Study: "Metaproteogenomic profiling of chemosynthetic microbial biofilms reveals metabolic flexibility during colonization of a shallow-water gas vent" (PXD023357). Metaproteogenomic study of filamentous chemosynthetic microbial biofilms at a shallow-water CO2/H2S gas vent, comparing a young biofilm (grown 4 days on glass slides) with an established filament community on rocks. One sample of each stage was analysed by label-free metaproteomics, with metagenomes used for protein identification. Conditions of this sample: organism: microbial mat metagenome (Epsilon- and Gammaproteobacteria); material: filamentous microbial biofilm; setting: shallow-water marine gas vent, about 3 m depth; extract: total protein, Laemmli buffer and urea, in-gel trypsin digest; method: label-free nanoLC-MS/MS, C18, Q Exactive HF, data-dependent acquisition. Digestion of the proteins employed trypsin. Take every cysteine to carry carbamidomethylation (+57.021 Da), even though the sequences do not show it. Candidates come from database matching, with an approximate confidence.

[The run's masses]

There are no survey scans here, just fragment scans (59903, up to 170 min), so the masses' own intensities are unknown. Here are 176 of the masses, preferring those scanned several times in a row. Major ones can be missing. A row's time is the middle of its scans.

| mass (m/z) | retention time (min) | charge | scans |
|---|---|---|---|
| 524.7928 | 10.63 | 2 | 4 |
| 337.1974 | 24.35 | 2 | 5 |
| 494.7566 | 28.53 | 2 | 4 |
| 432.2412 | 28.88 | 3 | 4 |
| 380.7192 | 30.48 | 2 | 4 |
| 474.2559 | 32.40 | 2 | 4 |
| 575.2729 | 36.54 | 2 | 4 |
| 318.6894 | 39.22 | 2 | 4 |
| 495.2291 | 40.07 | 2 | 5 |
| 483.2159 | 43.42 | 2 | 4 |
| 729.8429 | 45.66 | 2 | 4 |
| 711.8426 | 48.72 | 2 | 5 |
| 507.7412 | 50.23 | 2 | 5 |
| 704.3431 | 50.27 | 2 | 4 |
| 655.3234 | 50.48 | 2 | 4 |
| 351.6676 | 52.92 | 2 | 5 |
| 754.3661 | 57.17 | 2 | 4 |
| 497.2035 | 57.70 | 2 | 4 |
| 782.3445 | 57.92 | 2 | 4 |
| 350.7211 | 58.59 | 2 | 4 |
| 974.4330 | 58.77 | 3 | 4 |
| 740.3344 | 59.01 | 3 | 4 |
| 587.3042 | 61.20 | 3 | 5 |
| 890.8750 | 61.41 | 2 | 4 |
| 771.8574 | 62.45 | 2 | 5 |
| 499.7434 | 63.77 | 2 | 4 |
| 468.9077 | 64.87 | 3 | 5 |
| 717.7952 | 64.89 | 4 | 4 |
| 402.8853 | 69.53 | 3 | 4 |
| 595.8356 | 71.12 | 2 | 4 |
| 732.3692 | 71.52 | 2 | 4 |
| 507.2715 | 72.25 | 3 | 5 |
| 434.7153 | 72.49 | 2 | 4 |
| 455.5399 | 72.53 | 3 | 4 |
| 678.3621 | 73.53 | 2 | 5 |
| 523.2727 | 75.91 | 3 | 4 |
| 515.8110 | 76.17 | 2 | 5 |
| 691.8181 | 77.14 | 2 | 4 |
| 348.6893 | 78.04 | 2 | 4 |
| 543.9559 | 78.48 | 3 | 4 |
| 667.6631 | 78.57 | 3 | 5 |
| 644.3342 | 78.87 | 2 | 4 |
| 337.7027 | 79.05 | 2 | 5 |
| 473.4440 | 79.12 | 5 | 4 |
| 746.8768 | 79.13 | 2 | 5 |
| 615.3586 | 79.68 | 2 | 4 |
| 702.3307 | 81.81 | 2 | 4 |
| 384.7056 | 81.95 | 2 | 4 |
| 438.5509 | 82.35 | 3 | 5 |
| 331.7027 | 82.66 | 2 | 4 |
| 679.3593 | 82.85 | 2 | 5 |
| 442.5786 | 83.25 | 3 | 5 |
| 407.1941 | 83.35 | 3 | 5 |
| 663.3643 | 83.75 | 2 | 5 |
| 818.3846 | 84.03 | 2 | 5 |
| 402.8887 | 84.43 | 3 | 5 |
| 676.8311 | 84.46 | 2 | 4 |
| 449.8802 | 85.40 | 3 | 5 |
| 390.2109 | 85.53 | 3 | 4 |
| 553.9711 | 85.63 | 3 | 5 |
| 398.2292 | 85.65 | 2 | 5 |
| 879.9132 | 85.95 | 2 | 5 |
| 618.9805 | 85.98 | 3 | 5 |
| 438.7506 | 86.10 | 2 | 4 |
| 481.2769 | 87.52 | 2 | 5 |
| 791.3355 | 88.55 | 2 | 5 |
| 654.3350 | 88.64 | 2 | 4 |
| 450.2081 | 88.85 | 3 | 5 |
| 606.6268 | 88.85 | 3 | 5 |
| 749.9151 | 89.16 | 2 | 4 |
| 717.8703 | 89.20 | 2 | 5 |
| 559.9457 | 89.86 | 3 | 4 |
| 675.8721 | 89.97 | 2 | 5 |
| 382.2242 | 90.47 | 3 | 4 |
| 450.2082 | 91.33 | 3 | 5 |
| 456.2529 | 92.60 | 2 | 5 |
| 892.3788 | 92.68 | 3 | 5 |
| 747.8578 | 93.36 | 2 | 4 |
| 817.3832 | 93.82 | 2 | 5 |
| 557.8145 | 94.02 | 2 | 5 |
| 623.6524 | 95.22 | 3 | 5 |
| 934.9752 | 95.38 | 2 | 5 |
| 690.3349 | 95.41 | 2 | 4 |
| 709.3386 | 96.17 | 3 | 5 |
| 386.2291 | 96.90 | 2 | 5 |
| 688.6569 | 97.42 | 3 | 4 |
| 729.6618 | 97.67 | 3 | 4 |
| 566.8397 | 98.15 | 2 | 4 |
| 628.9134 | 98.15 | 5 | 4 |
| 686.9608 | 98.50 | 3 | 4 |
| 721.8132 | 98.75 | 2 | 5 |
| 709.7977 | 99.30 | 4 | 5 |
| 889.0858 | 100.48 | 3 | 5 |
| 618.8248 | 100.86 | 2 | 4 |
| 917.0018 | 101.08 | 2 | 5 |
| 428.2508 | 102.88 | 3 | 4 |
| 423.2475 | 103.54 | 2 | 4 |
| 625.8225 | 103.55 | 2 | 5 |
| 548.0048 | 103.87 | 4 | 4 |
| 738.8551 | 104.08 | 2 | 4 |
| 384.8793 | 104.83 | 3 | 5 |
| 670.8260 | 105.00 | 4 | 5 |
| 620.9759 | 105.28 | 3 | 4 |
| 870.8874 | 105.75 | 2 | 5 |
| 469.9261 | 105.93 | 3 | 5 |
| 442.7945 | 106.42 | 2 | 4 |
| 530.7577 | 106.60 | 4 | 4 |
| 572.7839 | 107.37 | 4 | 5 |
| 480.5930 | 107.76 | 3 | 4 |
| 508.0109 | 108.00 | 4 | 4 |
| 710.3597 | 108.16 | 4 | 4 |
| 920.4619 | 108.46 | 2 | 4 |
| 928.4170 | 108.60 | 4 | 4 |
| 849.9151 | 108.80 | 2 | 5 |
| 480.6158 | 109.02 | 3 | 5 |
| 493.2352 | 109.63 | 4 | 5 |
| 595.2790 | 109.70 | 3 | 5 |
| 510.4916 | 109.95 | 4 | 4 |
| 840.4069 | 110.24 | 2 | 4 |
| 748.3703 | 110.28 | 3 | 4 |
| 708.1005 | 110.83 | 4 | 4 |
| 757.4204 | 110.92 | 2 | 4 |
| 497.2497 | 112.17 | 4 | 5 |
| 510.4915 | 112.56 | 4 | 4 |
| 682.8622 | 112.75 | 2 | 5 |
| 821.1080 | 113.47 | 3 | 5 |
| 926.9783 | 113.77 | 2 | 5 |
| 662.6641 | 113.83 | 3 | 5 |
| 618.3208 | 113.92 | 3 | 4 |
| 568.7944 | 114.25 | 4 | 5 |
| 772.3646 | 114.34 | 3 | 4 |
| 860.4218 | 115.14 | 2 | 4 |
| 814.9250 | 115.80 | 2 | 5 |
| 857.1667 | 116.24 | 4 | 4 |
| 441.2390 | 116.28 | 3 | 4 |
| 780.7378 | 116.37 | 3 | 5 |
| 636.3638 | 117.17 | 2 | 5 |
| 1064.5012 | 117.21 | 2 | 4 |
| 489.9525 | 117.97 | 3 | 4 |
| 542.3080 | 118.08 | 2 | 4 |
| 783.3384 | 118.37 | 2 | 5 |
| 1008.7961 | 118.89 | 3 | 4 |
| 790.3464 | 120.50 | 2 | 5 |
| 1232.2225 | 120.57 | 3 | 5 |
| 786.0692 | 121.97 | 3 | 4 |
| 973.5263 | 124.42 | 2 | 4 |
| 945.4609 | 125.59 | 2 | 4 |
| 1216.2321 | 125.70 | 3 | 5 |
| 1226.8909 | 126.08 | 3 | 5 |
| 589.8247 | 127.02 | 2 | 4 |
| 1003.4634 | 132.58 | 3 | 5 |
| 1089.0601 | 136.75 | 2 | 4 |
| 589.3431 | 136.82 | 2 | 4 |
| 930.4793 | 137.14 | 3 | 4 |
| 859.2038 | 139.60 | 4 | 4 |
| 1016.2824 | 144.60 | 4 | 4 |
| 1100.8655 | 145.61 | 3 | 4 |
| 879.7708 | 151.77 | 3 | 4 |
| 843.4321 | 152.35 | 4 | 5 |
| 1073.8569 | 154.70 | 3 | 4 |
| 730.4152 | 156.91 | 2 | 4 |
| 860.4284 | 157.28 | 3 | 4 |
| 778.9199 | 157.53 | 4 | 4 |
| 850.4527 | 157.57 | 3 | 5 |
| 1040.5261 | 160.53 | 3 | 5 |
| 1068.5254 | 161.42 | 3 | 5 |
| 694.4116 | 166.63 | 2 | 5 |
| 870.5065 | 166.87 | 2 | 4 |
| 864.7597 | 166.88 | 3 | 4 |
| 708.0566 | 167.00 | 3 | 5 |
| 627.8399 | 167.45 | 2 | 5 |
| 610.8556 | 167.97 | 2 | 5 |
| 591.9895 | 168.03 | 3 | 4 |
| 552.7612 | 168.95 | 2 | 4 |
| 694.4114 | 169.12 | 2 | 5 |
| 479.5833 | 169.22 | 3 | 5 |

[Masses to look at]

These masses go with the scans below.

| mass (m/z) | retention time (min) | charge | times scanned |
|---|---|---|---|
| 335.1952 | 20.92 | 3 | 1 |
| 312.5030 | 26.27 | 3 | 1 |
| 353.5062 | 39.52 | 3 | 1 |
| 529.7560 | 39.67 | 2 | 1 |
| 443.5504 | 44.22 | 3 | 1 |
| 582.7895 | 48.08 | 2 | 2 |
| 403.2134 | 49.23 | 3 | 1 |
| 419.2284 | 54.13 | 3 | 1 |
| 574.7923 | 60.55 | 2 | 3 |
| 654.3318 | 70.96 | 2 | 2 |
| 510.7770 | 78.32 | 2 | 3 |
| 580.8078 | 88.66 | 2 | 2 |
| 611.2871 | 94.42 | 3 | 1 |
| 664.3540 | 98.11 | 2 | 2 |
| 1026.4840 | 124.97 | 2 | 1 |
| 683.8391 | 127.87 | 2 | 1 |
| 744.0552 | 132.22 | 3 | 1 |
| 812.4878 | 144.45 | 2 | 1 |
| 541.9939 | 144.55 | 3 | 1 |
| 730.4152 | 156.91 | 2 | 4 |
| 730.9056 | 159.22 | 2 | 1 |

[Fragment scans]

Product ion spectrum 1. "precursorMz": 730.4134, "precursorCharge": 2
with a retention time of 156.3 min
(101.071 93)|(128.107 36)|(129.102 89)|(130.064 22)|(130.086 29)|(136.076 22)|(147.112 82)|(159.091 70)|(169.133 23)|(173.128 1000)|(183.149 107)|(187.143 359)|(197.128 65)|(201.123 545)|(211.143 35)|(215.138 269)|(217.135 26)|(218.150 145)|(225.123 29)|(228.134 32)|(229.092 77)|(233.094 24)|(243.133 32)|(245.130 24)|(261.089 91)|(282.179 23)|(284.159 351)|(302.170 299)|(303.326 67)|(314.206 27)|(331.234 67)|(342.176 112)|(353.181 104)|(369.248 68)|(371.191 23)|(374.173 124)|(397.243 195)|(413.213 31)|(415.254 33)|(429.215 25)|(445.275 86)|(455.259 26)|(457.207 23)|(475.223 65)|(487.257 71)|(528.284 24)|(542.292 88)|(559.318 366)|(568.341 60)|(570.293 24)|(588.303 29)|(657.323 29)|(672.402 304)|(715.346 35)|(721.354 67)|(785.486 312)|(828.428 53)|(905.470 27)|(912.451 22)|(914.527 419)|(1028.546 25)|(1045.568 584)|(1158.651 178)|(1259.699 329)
Best candidate: TVTLMELINNIAK
Certainty: 0.99
Annotation: 173.128 (a2), 1045.568 (y9), 201.123 (b2), 914.527 (y8), 559.318 (y5), 187.143 (TL-CO internal), 284.159 (b3-H2O), 1259.699 (y11), 785.486 (y7), 672.402 (y6), 302.170 (b3), 215.138 (TL internal), 397.243 (b4-H2O), 1158.651 (y10), 218.150 (y2), 374.173 (LME internal), 342.176 (INN internal), 261.089 (ME internal), 129.102 (y1-H2O), 542.292 (y5-NH3), 445.275 (y4), 147.112 (y1), 229.092 (NN internal), 487.257 (LMEL internal), 331.234 (y3), 475.223 (TLME internal), 197.128 (TL-H2O internal), 415.254 (b4), 228.134 (IN internal), 243.133 (EL internal), 413.213 (NNIA internal), 657.323 (b6-H2O), 130.086 (y1-NH3), 225.123 (EL-H2O internal), 314.206 (y3-NH3), 217.135 (LM-CO internal), 455.259 (LINN internal), 1028.546 (y9-NH3), 528.284 (b5-H2O), 245.130 (LM internal), 233.094 (ME-CO internal)

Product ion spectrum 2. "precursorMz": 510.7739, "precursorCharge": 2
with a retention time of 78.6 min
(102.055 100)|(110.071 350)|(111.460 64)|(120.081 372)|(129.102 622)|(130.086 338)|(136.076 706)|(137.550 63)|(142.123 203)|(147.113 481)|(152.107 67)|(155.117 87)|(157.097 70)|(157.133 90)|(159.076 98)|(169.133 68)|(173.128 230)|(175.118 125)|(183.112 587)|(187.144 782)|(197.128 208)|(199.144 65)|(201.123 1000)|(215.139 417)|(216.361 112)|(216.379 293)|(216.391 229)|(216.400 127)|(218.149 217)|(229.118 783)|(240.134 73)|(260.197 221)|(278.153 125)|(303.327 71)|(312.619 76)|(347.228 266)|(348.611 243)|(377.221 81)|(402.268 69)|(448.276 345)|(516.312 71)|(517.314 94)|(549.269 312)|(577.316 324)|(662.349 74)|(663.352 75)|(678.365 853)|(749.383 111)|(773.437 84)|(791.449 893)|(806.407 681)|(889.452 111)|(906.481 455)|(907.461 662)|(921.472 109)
Best candidate: LTGSLGDVMK
Certainty: 0.99
Annotation: 187.144 (a2), 806.407 (y8), 907.461 (y9), 129.102 (y1-H2O), 147.113 (y1), 215.139 (b2), 130.086 (y1-NH3), 549.269 (y5), 197.128 (b2-H2O), 278.153 (y2), 889.452 (y9-H2O), 749.383 (y7), 377.221 (y3), 662.349 (y6)

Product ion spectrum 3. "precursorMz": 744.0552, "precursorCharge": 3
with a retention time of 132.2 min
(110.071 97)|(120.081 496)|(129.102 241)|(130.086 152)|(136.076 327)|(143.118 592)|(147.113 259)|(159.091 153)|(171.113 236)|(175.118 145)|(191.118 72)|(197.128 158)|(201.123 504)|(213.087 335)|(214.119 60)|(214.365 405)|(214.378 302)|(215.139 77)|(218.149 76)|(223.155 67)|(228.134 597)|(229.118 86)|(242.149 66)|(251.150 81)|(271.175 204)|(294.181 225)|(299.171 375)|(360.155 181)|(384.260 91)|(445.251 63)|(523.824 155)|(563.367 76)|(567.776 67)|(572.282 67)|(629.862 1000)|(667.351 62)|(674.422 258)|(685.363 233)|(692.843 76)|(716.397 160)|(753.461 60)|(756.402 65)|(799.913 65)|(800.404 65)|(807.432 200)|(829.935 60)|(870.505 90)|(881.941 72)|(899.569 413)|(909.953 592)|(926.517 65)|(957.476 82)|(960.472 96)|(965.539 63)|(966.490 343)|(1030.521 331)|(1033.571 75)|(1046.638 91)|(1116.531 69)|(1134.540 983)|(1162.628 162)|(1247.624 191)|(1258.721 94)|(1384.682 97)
Best candidate: GLGALGYTLHLPDDEDRFLK
Certainty: 0.99
Annotation: 1134.540 (y9), 228.134 (b3), 143.118 (a2), 909.953 (y15^2+), 120.081 (imm F), 299.171 (b4), 966.490 (y16^2+), 213.087 (PD internal), 1030.521 (y18^2+), 136.076 (imm Y), 147.113 (y1), 129.102 (y1-H2O), 171.113 (b2), 271.175 (a4), 807.432 (y6), 1247.624 (y10), 197.128 (TL-H2O internal), 130.086 (y1-NH3), 1384.682 (y11), 110.071 (imm H), 957.476 (y16-H2O^2+), 251.150 (LH internal), 215.139 (TL internal), 692.843 (y11^2+), 563.367 (y4), 1116.531 (y9-H2O), 567.776 (y9^2+), 223.155 (LH-CO internal), 242.149 (LGA internal), 799.913 (y13^2+)

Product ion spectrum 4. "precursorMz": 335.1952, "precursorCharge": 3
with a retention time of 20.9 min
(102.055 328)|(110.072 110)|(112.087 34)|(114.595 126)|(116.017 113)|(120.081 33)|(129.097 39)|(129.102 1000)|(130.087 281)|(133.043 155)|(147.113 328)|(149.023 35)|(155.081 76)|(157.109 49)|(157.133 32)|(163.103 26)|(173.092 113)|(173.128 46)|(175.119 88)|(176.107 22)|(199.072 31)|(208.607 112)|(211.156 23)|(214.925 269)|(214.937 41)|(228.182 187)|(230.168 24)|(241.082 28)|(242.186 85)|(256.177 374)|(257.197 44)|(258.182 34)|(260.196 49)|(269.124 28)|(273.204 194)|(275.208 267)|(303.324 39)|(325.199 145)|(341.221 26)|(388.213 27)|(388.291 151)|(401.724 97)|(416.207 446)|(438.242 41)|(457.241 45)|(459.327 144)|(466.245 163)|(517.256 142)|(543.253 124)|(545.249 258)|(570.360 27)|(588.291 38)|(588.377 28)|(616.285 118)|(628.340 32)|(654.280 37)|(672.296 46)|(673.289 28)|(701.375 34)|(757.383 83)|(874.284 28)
Best candidate: no confident match

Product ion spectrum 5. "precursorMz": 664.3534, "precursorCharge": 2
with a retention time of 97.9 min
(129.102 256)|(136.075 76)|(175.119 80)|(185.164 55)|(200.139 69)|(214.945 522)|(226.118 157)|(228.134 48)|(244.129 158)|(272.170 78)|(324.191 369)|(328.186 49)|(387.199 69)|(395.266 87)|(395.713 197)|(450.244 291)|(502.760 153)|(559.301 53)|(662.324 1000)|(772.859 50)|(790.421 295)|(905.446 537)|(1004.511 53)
Best candidate: [-17.0265]-QVLVDKPDFAGR
Certainty: 0.99
Annotation: 662.324 (y6), 905.446 (y8), 324.191 (b3), 790.421 (y7), 450.244 (y4), 395.713 (y7^2+), 244.129 (DK internal), 502.760 (y9^2+), 175.119 (y1), 387.199 (y7-NH3^2+), 559.301 (y10^2+), 1004.511 (y9), 328.186 (LVD internal)

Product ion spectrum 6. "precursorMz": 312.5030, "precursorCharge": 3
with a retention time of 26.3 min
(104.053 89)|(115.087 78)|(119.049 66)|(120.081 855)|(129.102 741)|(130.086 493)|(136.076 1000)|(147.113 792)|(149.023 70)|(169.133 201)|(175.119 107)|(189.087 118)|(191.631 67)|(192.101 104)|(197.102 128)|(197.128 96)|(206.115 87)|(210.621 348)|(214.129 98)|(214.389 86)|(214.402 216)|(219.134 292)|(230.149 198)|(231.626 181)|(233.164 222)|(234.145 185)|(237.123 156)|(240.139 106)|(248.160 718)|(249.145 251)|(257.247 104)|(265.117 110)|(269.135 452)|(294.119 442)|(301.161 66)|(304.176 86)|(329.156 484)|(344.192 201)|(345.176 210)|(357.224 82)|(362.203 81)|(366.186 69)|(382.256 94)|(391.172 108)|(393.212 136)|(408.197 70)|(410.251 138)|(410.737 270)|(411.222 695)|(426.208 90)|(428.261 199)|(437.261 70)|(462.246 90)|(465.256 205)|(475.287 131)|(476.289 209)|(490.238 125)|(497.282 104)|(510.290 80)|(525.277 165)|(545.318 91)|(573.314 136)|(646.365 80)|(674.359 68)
Best candidate: DGRPVYTK
Certainty: 0.99
Annotation: 136.076 (imm Y), 147.113 (y1), 129.102 (y1-H2O), 248.160 (y2), 411.222 (y3), 130.086 (y1-NH3), 329.156 (b3), 410.737 (y7^2+), 230.149 (y2-H2O), 525.277 (b5), 410.251 (GRPV internal), 393.212 (y3-H2O), 497.282 (a5), 426.208 (b4), 206.115 (y3^2+), 304.176 (y5^2+), 510.290 (y4), 408.197 (b4-H2O), 301.161 (a3)

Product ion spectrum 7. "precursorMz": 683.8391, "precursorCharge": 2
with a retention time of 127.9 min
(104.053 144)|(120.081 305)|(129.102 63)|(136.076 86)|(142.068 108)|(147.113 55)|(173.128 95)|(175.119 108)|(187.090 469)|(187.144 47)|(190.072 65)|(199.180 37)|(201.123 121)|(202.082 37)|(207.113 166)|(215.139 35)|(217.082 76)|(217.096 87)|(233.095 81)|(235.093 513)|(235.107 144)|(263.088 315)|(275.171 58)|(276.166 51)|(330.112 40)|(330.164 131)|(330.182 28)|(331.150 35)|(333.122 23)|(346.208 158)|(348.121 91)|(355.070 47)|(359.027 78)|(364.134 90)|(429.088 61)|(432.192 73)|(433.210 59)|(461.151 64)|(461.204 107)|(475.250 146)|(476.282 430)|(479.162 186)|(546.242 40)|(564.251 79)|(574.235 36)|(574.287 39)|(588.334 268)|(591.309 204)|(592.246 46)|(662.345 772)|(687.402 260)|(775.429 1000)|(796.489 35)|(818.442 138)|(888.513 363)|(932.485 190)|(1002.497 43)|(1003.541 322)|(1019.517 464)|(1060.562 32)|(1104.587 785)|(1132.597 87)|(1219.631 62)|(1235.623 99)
Best candidate: MMTDIIADSLTR
Certainty: 0.99
Annotation: 775.429 (y7), 1104.587 (y10), 662.345 (y6), 235.093 (a2), 476.282 (y4), 888.513 (y8), 1003.541 (y9), 263.088 (b2), 591.309 (y5), 479.162 (b4), 104.053 (imm M), 330.164 (TDI internal), 201.123 (SL internal), 175.119 (y1), 461.204 (MTDI internal), 1235.623 (y11), 173.128 (SL-CO internal), 348.121 (MTD internal), 364.134 (b3), 233.095 (MT internal), 564.251 (a5), 217.082 (TD internal), 461.151 (b4-H2O), 276.166 (y2), 187.144 (LT-CO internal), 592.246 (b5), 330.112 (MTD-H2O internal), 574.287 (y5-NH3), 574.235 (b5-H2O), 215.139 (LT internal)

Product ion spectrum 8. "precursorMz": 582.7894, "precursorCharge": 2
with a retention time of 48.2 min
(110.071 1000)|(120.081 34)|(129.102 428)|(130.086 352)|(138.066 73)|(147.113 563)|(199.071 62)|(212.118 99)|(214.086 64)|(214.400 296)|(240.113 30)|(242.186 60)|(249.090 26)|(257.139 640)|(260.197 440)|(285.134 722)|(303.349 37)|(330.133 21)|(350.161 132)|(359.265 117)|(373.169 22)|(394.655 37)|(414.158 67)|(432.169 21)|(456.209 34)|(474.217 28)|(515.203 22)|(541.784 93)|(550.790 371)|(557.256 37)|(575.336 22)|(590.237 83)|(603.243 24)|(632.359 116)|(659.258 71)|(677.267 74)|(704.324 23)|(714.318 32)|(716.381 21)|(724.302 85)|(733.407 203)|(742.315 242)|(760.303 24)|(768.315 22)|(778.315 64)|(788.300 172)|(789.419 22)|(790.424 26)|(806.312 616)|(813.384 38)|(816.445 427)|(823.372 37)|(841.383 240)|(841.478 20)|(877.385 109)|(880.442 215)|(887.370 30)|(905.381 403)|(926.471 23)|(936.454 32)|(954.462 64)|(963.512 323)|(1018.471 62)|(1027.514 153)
Best candidate: HFM[+15.9949]TGSEVLK
Certainty: 0.99
Annotation: 110.071 (imm H), 285.134 (b2), 257.139 (a2), 806.312 (b7), 147.113 (y1), 260.197 (y2), 129.102 (y1-H2O), 816.445 (y8-CH4SO), 905.381 (b8), 550.790 (prec-CH4SO^2+), 130.086 (y1-NH3), 963.512 (y9-CH4SO), 742.315 (b7-CH4SO), 841.383 (b8-CH4SO), 880.442 (y8), 733.407 (y7), 788.300 (b7-H2O), 1027.514 (y9), 359.265 (y3), 632.359 (y6), 877.385 (a8), 590.237 (b5), 677.267 (b6), 659.258 (b6-H2O), 414.158 (b3-H2O), 778.315 (a7), 954.462 (b9-CH4SO), 1018.471 (b9), 242.186 (y2-H2O), 394.655 (b7-H2O^2+), 120.081 (imm F), 887.370 (b8-H2O), 249.090 (M[+15.9949]T internal), 575.336 (y5), 515.203 (b4-H2O), 373.169 (GSEV internal), 716.381 (y7-NH3), 330.133 (b6-H2O^2+), 432.169 (b3)

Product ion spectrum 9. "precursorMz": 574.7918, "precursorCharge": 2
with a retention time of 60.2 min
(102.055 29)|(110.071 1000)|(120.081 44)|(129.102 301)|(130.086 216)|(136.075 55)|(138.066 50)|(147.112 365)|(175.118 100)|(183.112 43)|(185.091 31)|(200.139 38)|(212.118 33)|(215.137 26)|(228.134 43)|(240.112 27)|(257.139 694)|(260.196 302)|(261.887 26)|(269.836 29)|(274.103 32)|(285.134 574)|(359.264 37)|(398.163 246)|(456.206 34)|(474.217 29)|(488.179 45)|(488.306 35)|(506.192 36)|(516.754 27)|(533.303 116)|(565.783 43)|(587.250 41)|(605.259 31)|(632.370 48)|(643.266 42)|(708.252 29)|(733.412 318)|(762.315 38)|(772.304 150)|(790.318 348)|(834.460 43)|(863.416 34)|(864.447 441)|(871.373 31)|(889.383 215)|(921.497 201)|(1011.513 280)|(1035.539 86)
Against scan 8, the neutral mass is about 16.00 Da lighter. Recurring here: that scan's b2, y1, y2, y3 and y7. Moved by the same mass: that scan's b7 to 790.318, b8 to 889.383, y8 to 864.447, y9 to 1011.513.
Best candidate: HFMTGSEVLK
Certainty: 0.99
Annotation: 110.071 (imm H), 257.139 (a2), 285.134 (b2), 864.447 (y8), 147.112 (y1), 790.318 (b7), 733.412 (y7), 260.196 (y2), 129.102 (y1-H2O), 1011.513 (y9), 398.163 (b3-H2O), 130.086 (y1-NH3), 889.383 (b8), 772.304 (b7-H2O), 120.081 (imm F), 565.783 (prec-H2O^2+), 643.266 (b6-H2O), 359.264 (y3), 488.306 (y4), 274.103 (GSE internal), 871.373 (b8-H2O), 102.055 (imm E)

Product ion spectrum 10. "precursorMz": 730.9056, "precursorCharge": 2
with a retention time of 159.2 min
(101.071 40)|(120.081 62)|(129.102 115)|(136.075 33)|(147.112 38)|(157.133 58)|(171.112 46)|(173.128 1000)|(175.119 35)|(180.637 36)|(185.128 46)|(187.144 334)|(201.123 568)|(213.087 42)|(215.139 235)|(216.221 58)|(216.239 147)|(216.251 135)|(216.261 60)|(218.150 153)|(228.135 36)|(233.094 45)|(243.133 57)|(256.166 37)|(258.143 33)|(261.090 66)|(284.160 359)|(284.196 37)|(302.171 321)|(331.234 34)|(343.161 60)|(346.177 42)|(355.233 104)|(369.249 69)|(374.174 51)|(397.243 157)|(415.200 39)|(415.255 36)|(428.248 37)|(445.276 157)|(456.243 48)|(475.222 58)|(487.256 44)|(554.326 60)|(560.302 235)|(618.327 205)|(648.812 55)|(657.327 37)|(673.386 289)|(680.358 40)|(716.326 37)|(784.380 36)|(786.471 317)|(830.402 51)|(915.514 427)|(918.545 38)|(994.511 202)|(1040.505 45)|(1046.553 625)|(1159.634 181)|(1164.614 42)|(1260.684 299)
Against scan 1, this peptide measures about 0.98 Da heavier. Shared peaks include that scan's b2, b3, b4, y1, y2, y3 and y4. Shifted by that mass: that scan's y5 to 560.302, y6 to 673.386, y7 to 786.471, y8 to 915.514, y9 to 1046.553.
Best candidate: TVTLMELIN[+0.9840]NIAK
Certainty: 0.98
Annotation: 173.128 (a2), 1046.553 (y9), 201.123 (b2), 915.514 (y8), 284.160 (b3-H2O), 187.144 (TL-CO internal), 302.171 (b3), 786.471 (y7), 1260.684 (y11), 673.386 (y6), 215.139 (TL internal), 560.302 (y5), 1159.634 (y10), 445.276 (y4), 397.243 (b4-H2O), 218.150 (y2), 129.102 (y1-H2O), 261.090 (ME internal), 343.161 (IN[+0.9840]N internal), 157.133 (IA-CO internal), 475.222 (TLME internal), 243.133 (EL internal), 374.174 (LME internal), 456.243 (LIN[+0.9840]N internal), 185.128 (IA internal), 233.094 (ME-CO internal), 487.256 (LMEL internal), 346.177 (TLM internal), 147.112 (y1), 428.248 (y4-NH3), 657.327 (b6-H2O), 415.255 (b4), 228.135 (NI internal), 331.234 (y3)

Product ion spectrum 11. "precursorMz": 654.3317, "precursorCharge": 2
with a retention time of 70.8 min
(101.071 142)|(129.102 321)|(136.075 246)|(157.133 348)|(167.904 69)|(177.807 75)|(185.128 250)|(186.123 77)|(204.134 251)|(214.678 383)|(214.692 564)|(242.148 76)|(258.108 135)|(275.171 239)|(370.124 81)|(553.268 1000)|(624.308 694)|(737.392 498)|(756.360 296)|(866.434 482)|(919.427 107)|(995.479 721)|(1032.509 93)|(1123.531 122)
Best candidate: ALQEELASQYR
Certainty: 0.99
Annotation: 553.268 (y4), 995.479 (y8), 624.308 (y5), 737.392 (y6), 866.434 (y7), 157.133 (a2), 185.128 (b2), 136.075 (imm Y), 101.071 (imm Q), 258.108 (QE internal), 1123.531 (y9), 242.148 (LQ internal)

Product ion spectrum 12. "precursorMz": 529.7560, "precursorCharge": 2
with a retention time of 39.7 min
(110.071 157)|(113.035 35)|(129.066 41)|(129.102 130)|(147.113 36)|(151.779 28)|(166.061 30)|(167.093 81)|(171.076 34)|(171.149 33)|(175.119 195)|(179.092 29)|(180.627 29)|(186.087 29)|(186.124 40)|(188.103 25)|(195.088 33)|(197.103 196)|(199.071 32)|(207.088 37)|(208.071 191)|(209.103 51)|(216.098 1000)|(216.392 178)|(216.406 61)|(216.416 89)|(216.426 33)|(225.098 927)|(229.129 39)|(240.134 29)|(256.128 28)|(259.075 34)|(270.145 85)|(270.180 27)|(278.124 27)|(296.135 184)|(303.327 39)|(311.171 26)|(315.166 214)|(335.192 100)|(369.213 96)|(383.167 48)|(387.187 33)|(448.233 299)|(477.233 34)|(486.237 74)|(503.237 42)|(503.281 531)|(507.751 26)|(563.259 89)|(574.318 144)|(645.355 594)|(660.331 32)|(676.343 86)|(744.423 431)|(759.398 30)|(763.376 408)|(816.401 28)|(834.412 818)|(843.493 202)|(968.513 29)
Best candidate: SHASIDAMAR
Certainty: 0.99
Annotation: 225.098 (b2), 834.412 (y8), 763.376 (y7), 448.233 (y4), 197.103 (a2), 175.119 (y1), 296.135 (b3), 110.071 (imm H), 563.259 (y5), 676.343 (y6), 486.237 (y9^2+), 209.103 (HA internal), 383.167 (b4), 229.129 (y2-NH3), 207.088 (b2-H2O), 477.233 (y9-H2O^2+), 387.187 (ASID internal), 816.401 (y8-H2O), 278.124 (b3-H2O)

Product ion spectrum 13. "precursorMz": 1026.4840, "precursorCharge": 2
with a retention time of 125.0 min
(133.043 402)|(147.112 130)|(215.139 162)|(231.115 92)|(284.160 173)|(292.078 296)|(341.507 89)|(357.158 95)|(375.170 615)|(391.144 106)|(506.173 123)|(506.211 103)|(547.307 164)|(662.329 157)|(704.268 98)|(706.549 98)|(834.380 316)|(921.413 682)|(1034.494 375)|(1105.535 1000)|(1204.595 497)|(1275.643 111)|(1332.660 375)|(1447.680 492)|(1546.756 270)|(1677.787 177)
Best candidate: TLCMVDGAVALSGDDTN[+0.9840]LAK
Certainty: 0.90
Annotation: 1105.535 (y11), 921.413 (y9), 375.170 (b3), 1204.595 (y12), 1447.680 (y15), 133.043 (imm C(cam)), 1034.494 (y10), 1332.660 (y14), 834.380 (y8), 292.078 (CM internal), 1546.756 (y16), 1677.787 (y17), 547.307 (y5), 215.139 (b2), 662.329 (y6), 147.112 (y1), 506.173 (CMVD internal), 1275.643 (y13), 391.144 (CMV internal), 506.211 (b4), 357.158 (b3-H2O), 231.115 (MV internal)

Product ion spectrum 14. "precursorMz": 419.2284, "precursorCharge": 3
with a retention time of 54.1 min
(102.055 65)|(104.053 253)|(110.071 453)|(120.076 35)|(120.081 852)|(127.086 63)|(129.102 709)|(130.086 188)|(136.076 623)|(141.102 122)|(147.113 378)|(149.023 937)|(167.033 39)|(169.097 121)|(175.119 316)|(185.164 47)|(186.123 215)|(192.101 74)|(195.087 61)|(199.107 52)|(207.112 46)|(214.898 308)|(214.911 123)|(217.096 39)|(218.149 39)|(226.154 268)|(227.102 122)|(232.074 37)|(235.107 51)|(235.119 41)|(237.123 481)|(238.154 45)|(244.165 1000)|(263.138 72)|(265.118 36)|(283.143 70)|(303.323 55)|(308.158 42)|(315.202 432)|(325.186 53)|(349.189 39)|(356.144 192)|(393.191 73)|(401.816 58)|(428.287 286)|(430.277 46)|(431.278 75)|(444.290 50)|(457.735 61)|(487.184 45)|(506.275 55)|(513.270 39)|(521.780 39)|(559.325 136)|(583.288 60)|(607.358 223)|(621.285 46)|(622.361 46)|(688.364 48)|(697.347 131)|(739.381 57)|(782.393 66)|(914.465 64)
Best candidate: NVKPEEMIAPK
Certainty: 0.99
Annotation: 244.165 (y2), 129.102 (y1-H2O), 315.202 (y3), 147.113 (y1), 428.287 (y4), 226.154 (y2-H2O), 104.053 (imm M), 186.123 (a2), 356.144 (PEE internal), 130.086 (y1-NH3), 559.325 (y5), 697.347 (b6), 102.055 (imm E), 914.465 (y8), 457.735 (y8^2+), 325.186 (b3-NH3), 688.364 (y6), 487.184 (PEEM internal), 521.780 (y9^2+), 513.270 (y9-NH3^2+)

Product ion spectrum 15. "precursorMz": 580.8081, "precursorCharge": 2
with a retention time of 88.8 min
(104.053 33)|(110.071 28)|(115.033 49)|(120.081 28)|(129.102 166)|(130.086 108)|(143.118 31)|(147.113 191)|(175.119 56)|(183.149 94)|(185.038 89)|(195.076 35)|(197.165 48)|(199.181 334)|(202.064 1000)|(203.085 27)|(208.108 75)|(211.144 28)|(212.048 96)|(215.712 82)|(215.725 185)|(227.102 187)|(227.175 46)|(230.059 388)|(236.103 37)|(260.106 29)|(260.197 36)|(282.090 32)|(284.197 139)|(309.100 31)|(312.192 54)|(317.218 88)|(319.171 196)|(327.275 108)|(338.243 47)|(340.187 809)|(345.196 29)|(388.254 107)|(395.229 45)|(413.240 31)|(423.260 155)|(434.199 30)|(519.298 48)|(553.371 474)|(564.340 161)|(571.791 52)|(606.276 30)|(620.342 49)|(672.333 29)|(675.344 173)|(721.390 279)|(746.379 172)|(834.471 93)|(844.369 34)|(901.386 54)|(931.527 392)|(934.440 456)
Best candidate: IIGMAGALDGSR
Certainty: 0.99
Annotation: 934.440 (y10), 199.181 (a2), 319.171 (y3), 675.344 (y7), 746.379 (y8), 284.197 (b3), 175.119 (y1), 227.175 (b2), 104.053 (imm M), 434.199 (y4), 260.106 (GMA internal)

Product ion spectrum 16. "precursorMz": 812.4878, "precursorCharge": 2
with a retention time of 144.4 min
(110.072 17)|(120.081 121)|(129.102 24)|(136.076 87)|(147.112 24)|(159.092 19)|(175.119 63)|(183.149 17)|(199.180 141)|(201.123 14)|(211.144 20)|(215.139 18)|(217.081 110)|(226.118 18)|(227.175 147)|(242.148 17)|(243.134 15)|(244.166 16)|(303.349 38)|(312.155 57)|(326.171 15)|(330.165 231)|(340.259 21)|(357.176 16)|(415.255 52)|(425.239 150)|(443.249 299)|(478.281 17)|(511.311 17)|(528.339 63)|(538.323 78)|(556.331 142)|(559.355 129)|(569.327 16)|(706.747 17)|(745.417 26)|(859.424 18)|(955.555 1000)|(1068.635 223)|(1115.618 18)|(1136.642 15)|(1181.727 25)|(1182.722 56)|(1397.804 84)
Best candidate: LISEIIPLADVAITR
Certainty: 0.99
Annotation: 955.555 (y9), 443.249 (b4), 330.165 (ISE internal), 1068.635 (y10), 425.239 (b4-H2O), 227.175 (b2), 556.331 (b5), 199.180 (a2), 559.355 (y5), 217.081 (SE internal), 1397.804 (y13), 538.323 (b5-H2O), 175.119 (y1), 528.339 (a5), 312.155 (ISE-H2O internal), 415.255 (a4), 745.417 (y7), 1181.727 (y11), 211.144 (IP internal), 215.139 (IT internal), 183.149 (IP-CO internal), 478.281 (y9^2+), 357.176 (ADVA internal), 243.134 (EI internal), 201.123 (IS internal)

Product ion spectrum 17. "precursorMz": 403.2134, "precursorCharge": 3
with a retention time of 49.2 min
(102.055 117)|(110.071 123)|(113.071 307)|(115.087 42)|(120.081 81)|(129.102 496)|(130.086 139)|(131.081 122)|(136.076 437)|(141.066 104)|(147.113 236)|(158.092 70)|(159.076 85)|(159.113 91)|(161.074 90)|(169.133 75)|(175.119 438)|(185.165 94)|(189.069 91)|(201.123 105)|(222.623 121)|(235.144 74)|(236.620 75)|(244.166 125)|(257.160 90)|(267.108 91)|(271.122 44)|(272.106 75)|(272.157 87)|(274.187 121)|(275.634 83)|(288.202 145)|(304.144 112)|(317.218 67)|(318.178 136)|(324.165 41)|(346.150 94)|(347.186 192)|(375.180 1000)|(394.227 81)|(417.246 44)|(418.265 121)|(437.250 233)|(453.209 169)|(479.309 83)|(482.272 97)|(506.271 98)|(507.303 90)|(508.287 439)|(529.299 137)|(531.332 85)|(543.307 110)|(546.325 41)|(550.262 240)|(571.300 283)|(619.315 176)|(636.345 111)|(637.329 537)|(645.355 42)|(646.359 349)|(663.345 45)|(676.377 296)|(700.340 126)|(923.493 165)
Best candidate: RM[+15.9949]APVEAYVR
Certainty: 0.99
Annotation: 375.180 (b3), 637.329 (y5), 508.287 (y4), 175.119 (y1), 136.076 (imm Y), 571.300 (b5), 437.250 (y3), 347.186 (a3), 619.315 (y5-H2O), 700.340 (b6), 274.187 (y2), 102.055 (imm E), 304.144 (b2), 636.345 (b6-CH4SO), 543.307 (a5), 257.160 (y2-NH3), 507.303 (b5-CH4SO), 236.620 (b4^2+), 158.092 (y1-NH3)
Likely interfering peptide: SVHEPLQTGIK, 3+, precursor 403.56. Ions: 147.113 (y1), 317.218 (y3), 324.165 (b3), 418.265 (y4), 453.209 (b4), 546.325 (y5), 550.262 (b5), 663.345 (b6)

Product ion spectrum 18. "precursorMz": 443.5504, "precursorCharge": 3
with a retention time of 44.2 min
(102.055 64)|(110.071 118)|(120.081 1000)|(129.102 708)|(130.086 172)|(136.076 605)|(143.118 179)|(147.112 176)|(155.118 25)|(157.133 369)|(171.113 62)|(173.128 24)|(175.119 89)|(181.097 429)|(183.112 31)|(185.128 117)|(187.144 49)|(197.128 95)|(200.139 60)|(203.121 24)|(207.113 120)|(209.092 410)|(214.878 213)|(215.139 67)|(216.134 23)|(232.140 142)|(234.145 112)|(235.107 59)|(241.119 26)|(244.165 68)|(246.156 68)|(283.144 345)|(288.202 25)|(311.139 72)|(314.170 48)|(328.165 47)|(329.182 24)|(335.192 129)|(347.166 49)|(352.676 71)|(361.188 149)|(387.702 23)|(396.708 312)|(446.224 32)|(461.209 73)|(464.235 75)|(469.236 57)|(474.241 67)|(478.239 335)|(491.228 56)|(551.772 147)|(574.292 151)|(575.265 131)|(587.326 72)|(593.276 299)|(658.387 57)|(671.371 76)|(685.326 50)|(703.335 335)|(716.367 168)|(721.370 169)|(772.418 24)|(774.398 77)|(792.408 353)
Best candidate: EPFYAKEETSK
Certainty: 0.99
Annotation: 120.081 (imm F), 129.102 (y1-H2O), 136.076 (imm Y), 209.092 (b2-H2O), 792.408 (y7), 283.144 (FY-CO internal), 478.239 (y8^2+), 396.708 (y7^2+), 593.276 (y5), 147.112 (y1), 130.086 (y1-NH3), 721.370 (y6), 361.188 (y6^2+), 551.772 (y9^2+), 575.265 (y5-H2O), 335.192 (y3), 207.113 (YA-CO internal), 234.145 (y2), 774.398 (y7-H2O), 464.235 (y4), 311.139 (FY internal), 352.676 (y6-NH3^2+), 102.055 (a1), 200.139 (AK internal), 235.107 (YA internal), 469.236 (y8-H2O^2+), 446.224 (y4-H2O), 329.182 (AKE internal), 387.702 (y7-H2O^2+), 216.134 (y2-H2O)

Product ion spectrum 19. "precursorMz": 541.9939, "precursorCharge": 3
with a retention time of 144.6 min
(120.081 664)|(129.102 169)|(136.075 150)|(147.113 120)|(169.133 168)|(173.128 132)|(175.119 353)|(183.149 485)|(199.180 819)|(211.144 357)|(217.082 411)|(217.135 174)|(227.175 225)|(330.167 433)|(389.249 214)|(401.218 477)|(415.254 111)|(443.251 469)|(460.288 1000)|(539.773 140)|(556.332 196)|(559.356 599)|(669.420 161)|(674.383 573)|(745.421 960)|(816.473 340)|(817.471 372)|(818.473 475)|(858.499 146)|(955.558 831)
Same neutral mass as scan 16, in a different charge state and at about the same time. The peaks in common include that scan's b2, b4, b5, y1, y5, y7 and y9.
Best candidate: LISEIIPLADVAITR
Certainty: 0.99
Annotation: 460.288 (y4), 745.421 (y7), 955.558 (y9), 199.180 (a2), 559.356 (y5), 674.383 (y6), 183.149 (IP-CO internal), 443.251 (b4), 330.167 (ISE internal), 217.082 (SE internal), 211.144 (IP internal), 175.119 (y1), 227.175 (b2), 389.249 (y3), 556.332 (b5), 669.420 (b6), 858.499 (y8), 415.254 (a4)

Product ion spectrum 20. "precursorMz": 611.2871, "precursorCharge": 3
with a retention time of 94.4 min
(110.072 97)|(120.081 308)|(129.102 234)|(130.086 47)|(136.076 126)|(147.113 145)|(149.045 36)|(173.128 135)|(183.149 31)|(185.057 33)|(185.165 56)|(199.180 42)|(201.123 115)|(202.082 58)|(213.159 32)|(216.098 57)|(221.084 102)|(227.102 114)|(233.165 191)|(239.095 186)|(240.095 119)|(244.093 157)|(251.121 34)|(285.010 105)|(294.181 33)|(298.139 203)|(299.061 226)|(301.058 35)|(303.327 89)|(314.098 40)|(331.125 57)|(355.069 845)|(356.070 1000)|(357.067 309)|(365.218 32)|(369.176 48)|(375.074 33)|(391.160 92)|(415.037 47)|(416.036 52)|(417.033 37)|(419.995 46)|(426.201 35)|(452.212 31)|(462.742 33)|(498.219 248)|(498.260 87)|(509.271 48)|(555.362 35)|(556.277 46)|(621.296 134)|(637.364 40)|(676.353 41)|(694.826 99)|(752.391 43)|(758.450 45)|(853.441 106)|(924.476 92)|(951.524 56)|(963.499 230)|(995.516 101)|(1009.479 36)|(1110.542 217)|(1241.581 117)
Best candidate: LSNEFMDAATDKGSAFK
Certainty: 0.99
Annotation: 120.081 (imm F), 129.102 (y1-H2O), 1110.542 (y11), 298.139 (b3-NH3), 147.113 (y1), 173.128 (a2), 621.296 (y12^2+), 1241.581 (y12), 201.123 (b2), 853.441 (y8), 995.516 (y10), 694.826 (y13^2+), 924.476 (y9), 391.160 (NEF internal), 498.260 (y10^2+), 331.125 (SNE internal), 216.098 (GSA internal), 509.271 (y5), 130.086 (y1-NH3), 752.391 (y7), 637.364 (y6), 426.201 (b4-H2O), 294.181 (y2), 462.742 (y9^2+), 365.218 (y3)

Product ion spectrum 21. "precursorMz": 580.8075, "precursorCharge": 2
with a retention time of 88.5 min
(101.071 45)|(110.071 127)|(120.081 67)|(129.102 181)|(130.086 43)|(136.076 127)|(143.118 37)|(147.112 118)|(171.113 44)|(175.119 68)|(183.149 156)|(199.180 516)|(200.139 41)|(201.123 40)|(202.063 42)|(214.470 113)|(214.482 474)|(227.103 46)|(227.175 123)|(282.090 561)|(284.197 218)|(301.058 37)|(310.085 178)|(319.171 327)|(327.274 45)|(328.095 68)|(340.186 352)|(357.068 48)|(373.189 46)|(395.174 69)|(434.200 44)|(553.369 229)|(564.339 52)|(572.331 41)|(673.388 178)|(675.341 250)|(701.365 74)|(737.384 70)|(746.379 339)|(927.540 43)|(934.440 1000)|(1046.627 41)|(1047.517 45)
The same precursor as scan 15 and at about the same time. The peaks in common include scan 15's b2, b3, y1, y3, y4, y7, y8 and y10.
Best candidate: IIGMAGALDGSR
Certainty: 0.99
Annotation: 934.440 (y10), 199.180 (a2), 746.379 (y8), 319.171 (y3), 675.341 (y7), 284.197 (b3), 227.175 (b2), 175.119 (y1), 373.189 (IGMA internal), 1047.517 (y11), 434.200 (y4), 171.113 (IG internal), 143.118 (IG-CO internal)

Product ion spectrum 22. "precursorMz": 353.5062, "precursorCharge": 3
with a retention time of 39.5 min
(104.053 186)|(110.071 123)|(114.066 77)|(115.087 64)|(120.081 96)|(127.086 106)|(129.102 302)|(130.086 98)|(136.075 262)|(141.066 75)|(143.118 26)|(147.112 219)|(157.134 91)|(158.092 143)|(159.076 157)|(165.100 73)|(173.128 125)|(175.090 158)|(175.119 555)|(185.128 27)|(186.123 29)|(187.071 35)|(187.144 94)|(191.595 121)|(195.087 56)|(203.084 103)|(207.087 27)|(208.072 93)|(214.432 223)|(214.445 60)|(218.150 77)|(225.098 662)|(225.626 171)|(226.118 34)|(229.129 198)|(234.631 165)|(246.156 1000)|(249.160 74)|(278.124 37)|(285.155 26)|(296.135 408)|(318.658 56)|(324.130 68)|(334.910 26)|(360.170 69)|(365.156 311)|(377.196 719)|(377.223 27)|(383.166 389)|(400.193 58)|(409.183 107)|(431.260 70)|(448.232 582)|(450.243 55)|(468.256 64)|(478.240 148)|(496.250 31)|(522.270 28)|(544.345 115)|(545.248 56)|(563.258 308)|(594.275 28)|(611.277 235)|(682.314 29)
Same neutral mass as scan 12, at another charge and at about the same time. Shared peaks include that scan's b2, b3, b4, y1, y4 and y5.
Best candidate: SHASIDAMAR
Certainty: 0.99
Annotation: 246.156 (y2), 377.196 (y3), 225.098 (b2), 448.232 (y4), 175.119 (y1), 296.135 (b3), 383.166 (b4), 365.156 (b4-H2O), 563.258 (y5), 611.277 (b6), 229.129 (y2-NH3), 104.053 (imm M), 175.090 (AM-CO internal), 159.076 (AS internal), 478.240 (b5-H2O), 158.092 (y1-NH3), 110.071 (imm H), 203.084 (AM internal), 141.066 (AS-H2O internal), 360.170 (y3-NH3), 468.256 (a5), 545.248 (y5-H2O), 278.124 (b3-H2O), 187.071 (DA internal), 496.250 (b5), 682.314 (b7), 207.087 (b2-H2O)

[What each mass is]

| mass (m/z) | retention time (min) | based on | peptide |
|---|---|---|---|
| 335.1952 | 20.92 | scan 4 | unassigned |
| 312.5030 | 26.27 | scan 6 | DGRPVYTK |
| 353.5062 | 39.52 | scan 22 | SHASIDAMAR |
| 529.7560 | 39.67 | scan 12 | SHASIDAMAR |
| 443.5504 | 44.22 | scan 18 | EPFYAKEETSK |
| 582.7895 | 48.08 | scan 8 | HFM[+15.9949]TGSEVLK |
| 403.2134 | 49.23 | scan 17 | RM[+15.9949]APVEAYVR |
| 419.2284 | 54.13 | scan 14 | NVKPEEMIAPK |
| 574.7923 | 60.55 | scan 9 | HFMTGSEVLK |
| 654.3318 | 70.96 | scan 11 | ALQEELASQYR |
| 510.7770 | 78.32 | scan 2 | LTGSLGDVMK |
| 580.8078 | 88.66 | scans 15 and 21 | IIGMAGALDGSR |
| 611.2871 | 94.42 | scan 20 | LSNEFMDAATDKGSAFK |
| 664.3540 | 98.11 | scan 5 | [-17.0265]-QVLVDKPDFAGR |
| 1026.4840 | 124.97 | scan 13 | TLCMVDGAVALSGDDTN[+0.9840]LAK |
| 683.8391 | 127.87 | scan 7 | MMTDIIADSLTR |
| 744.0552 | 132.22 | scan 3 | GLGALGYTLHLPDDEDRFLK |
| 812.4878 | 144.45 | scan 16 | LISEIIPLADVAITR |
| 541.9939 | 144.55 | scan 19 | LISEIIPLADVAITR |
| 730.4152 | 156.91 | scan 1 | TVTLMELINNIAK |
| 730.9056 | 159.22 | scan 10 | TVTLMELIN[+0.9840]NIAK |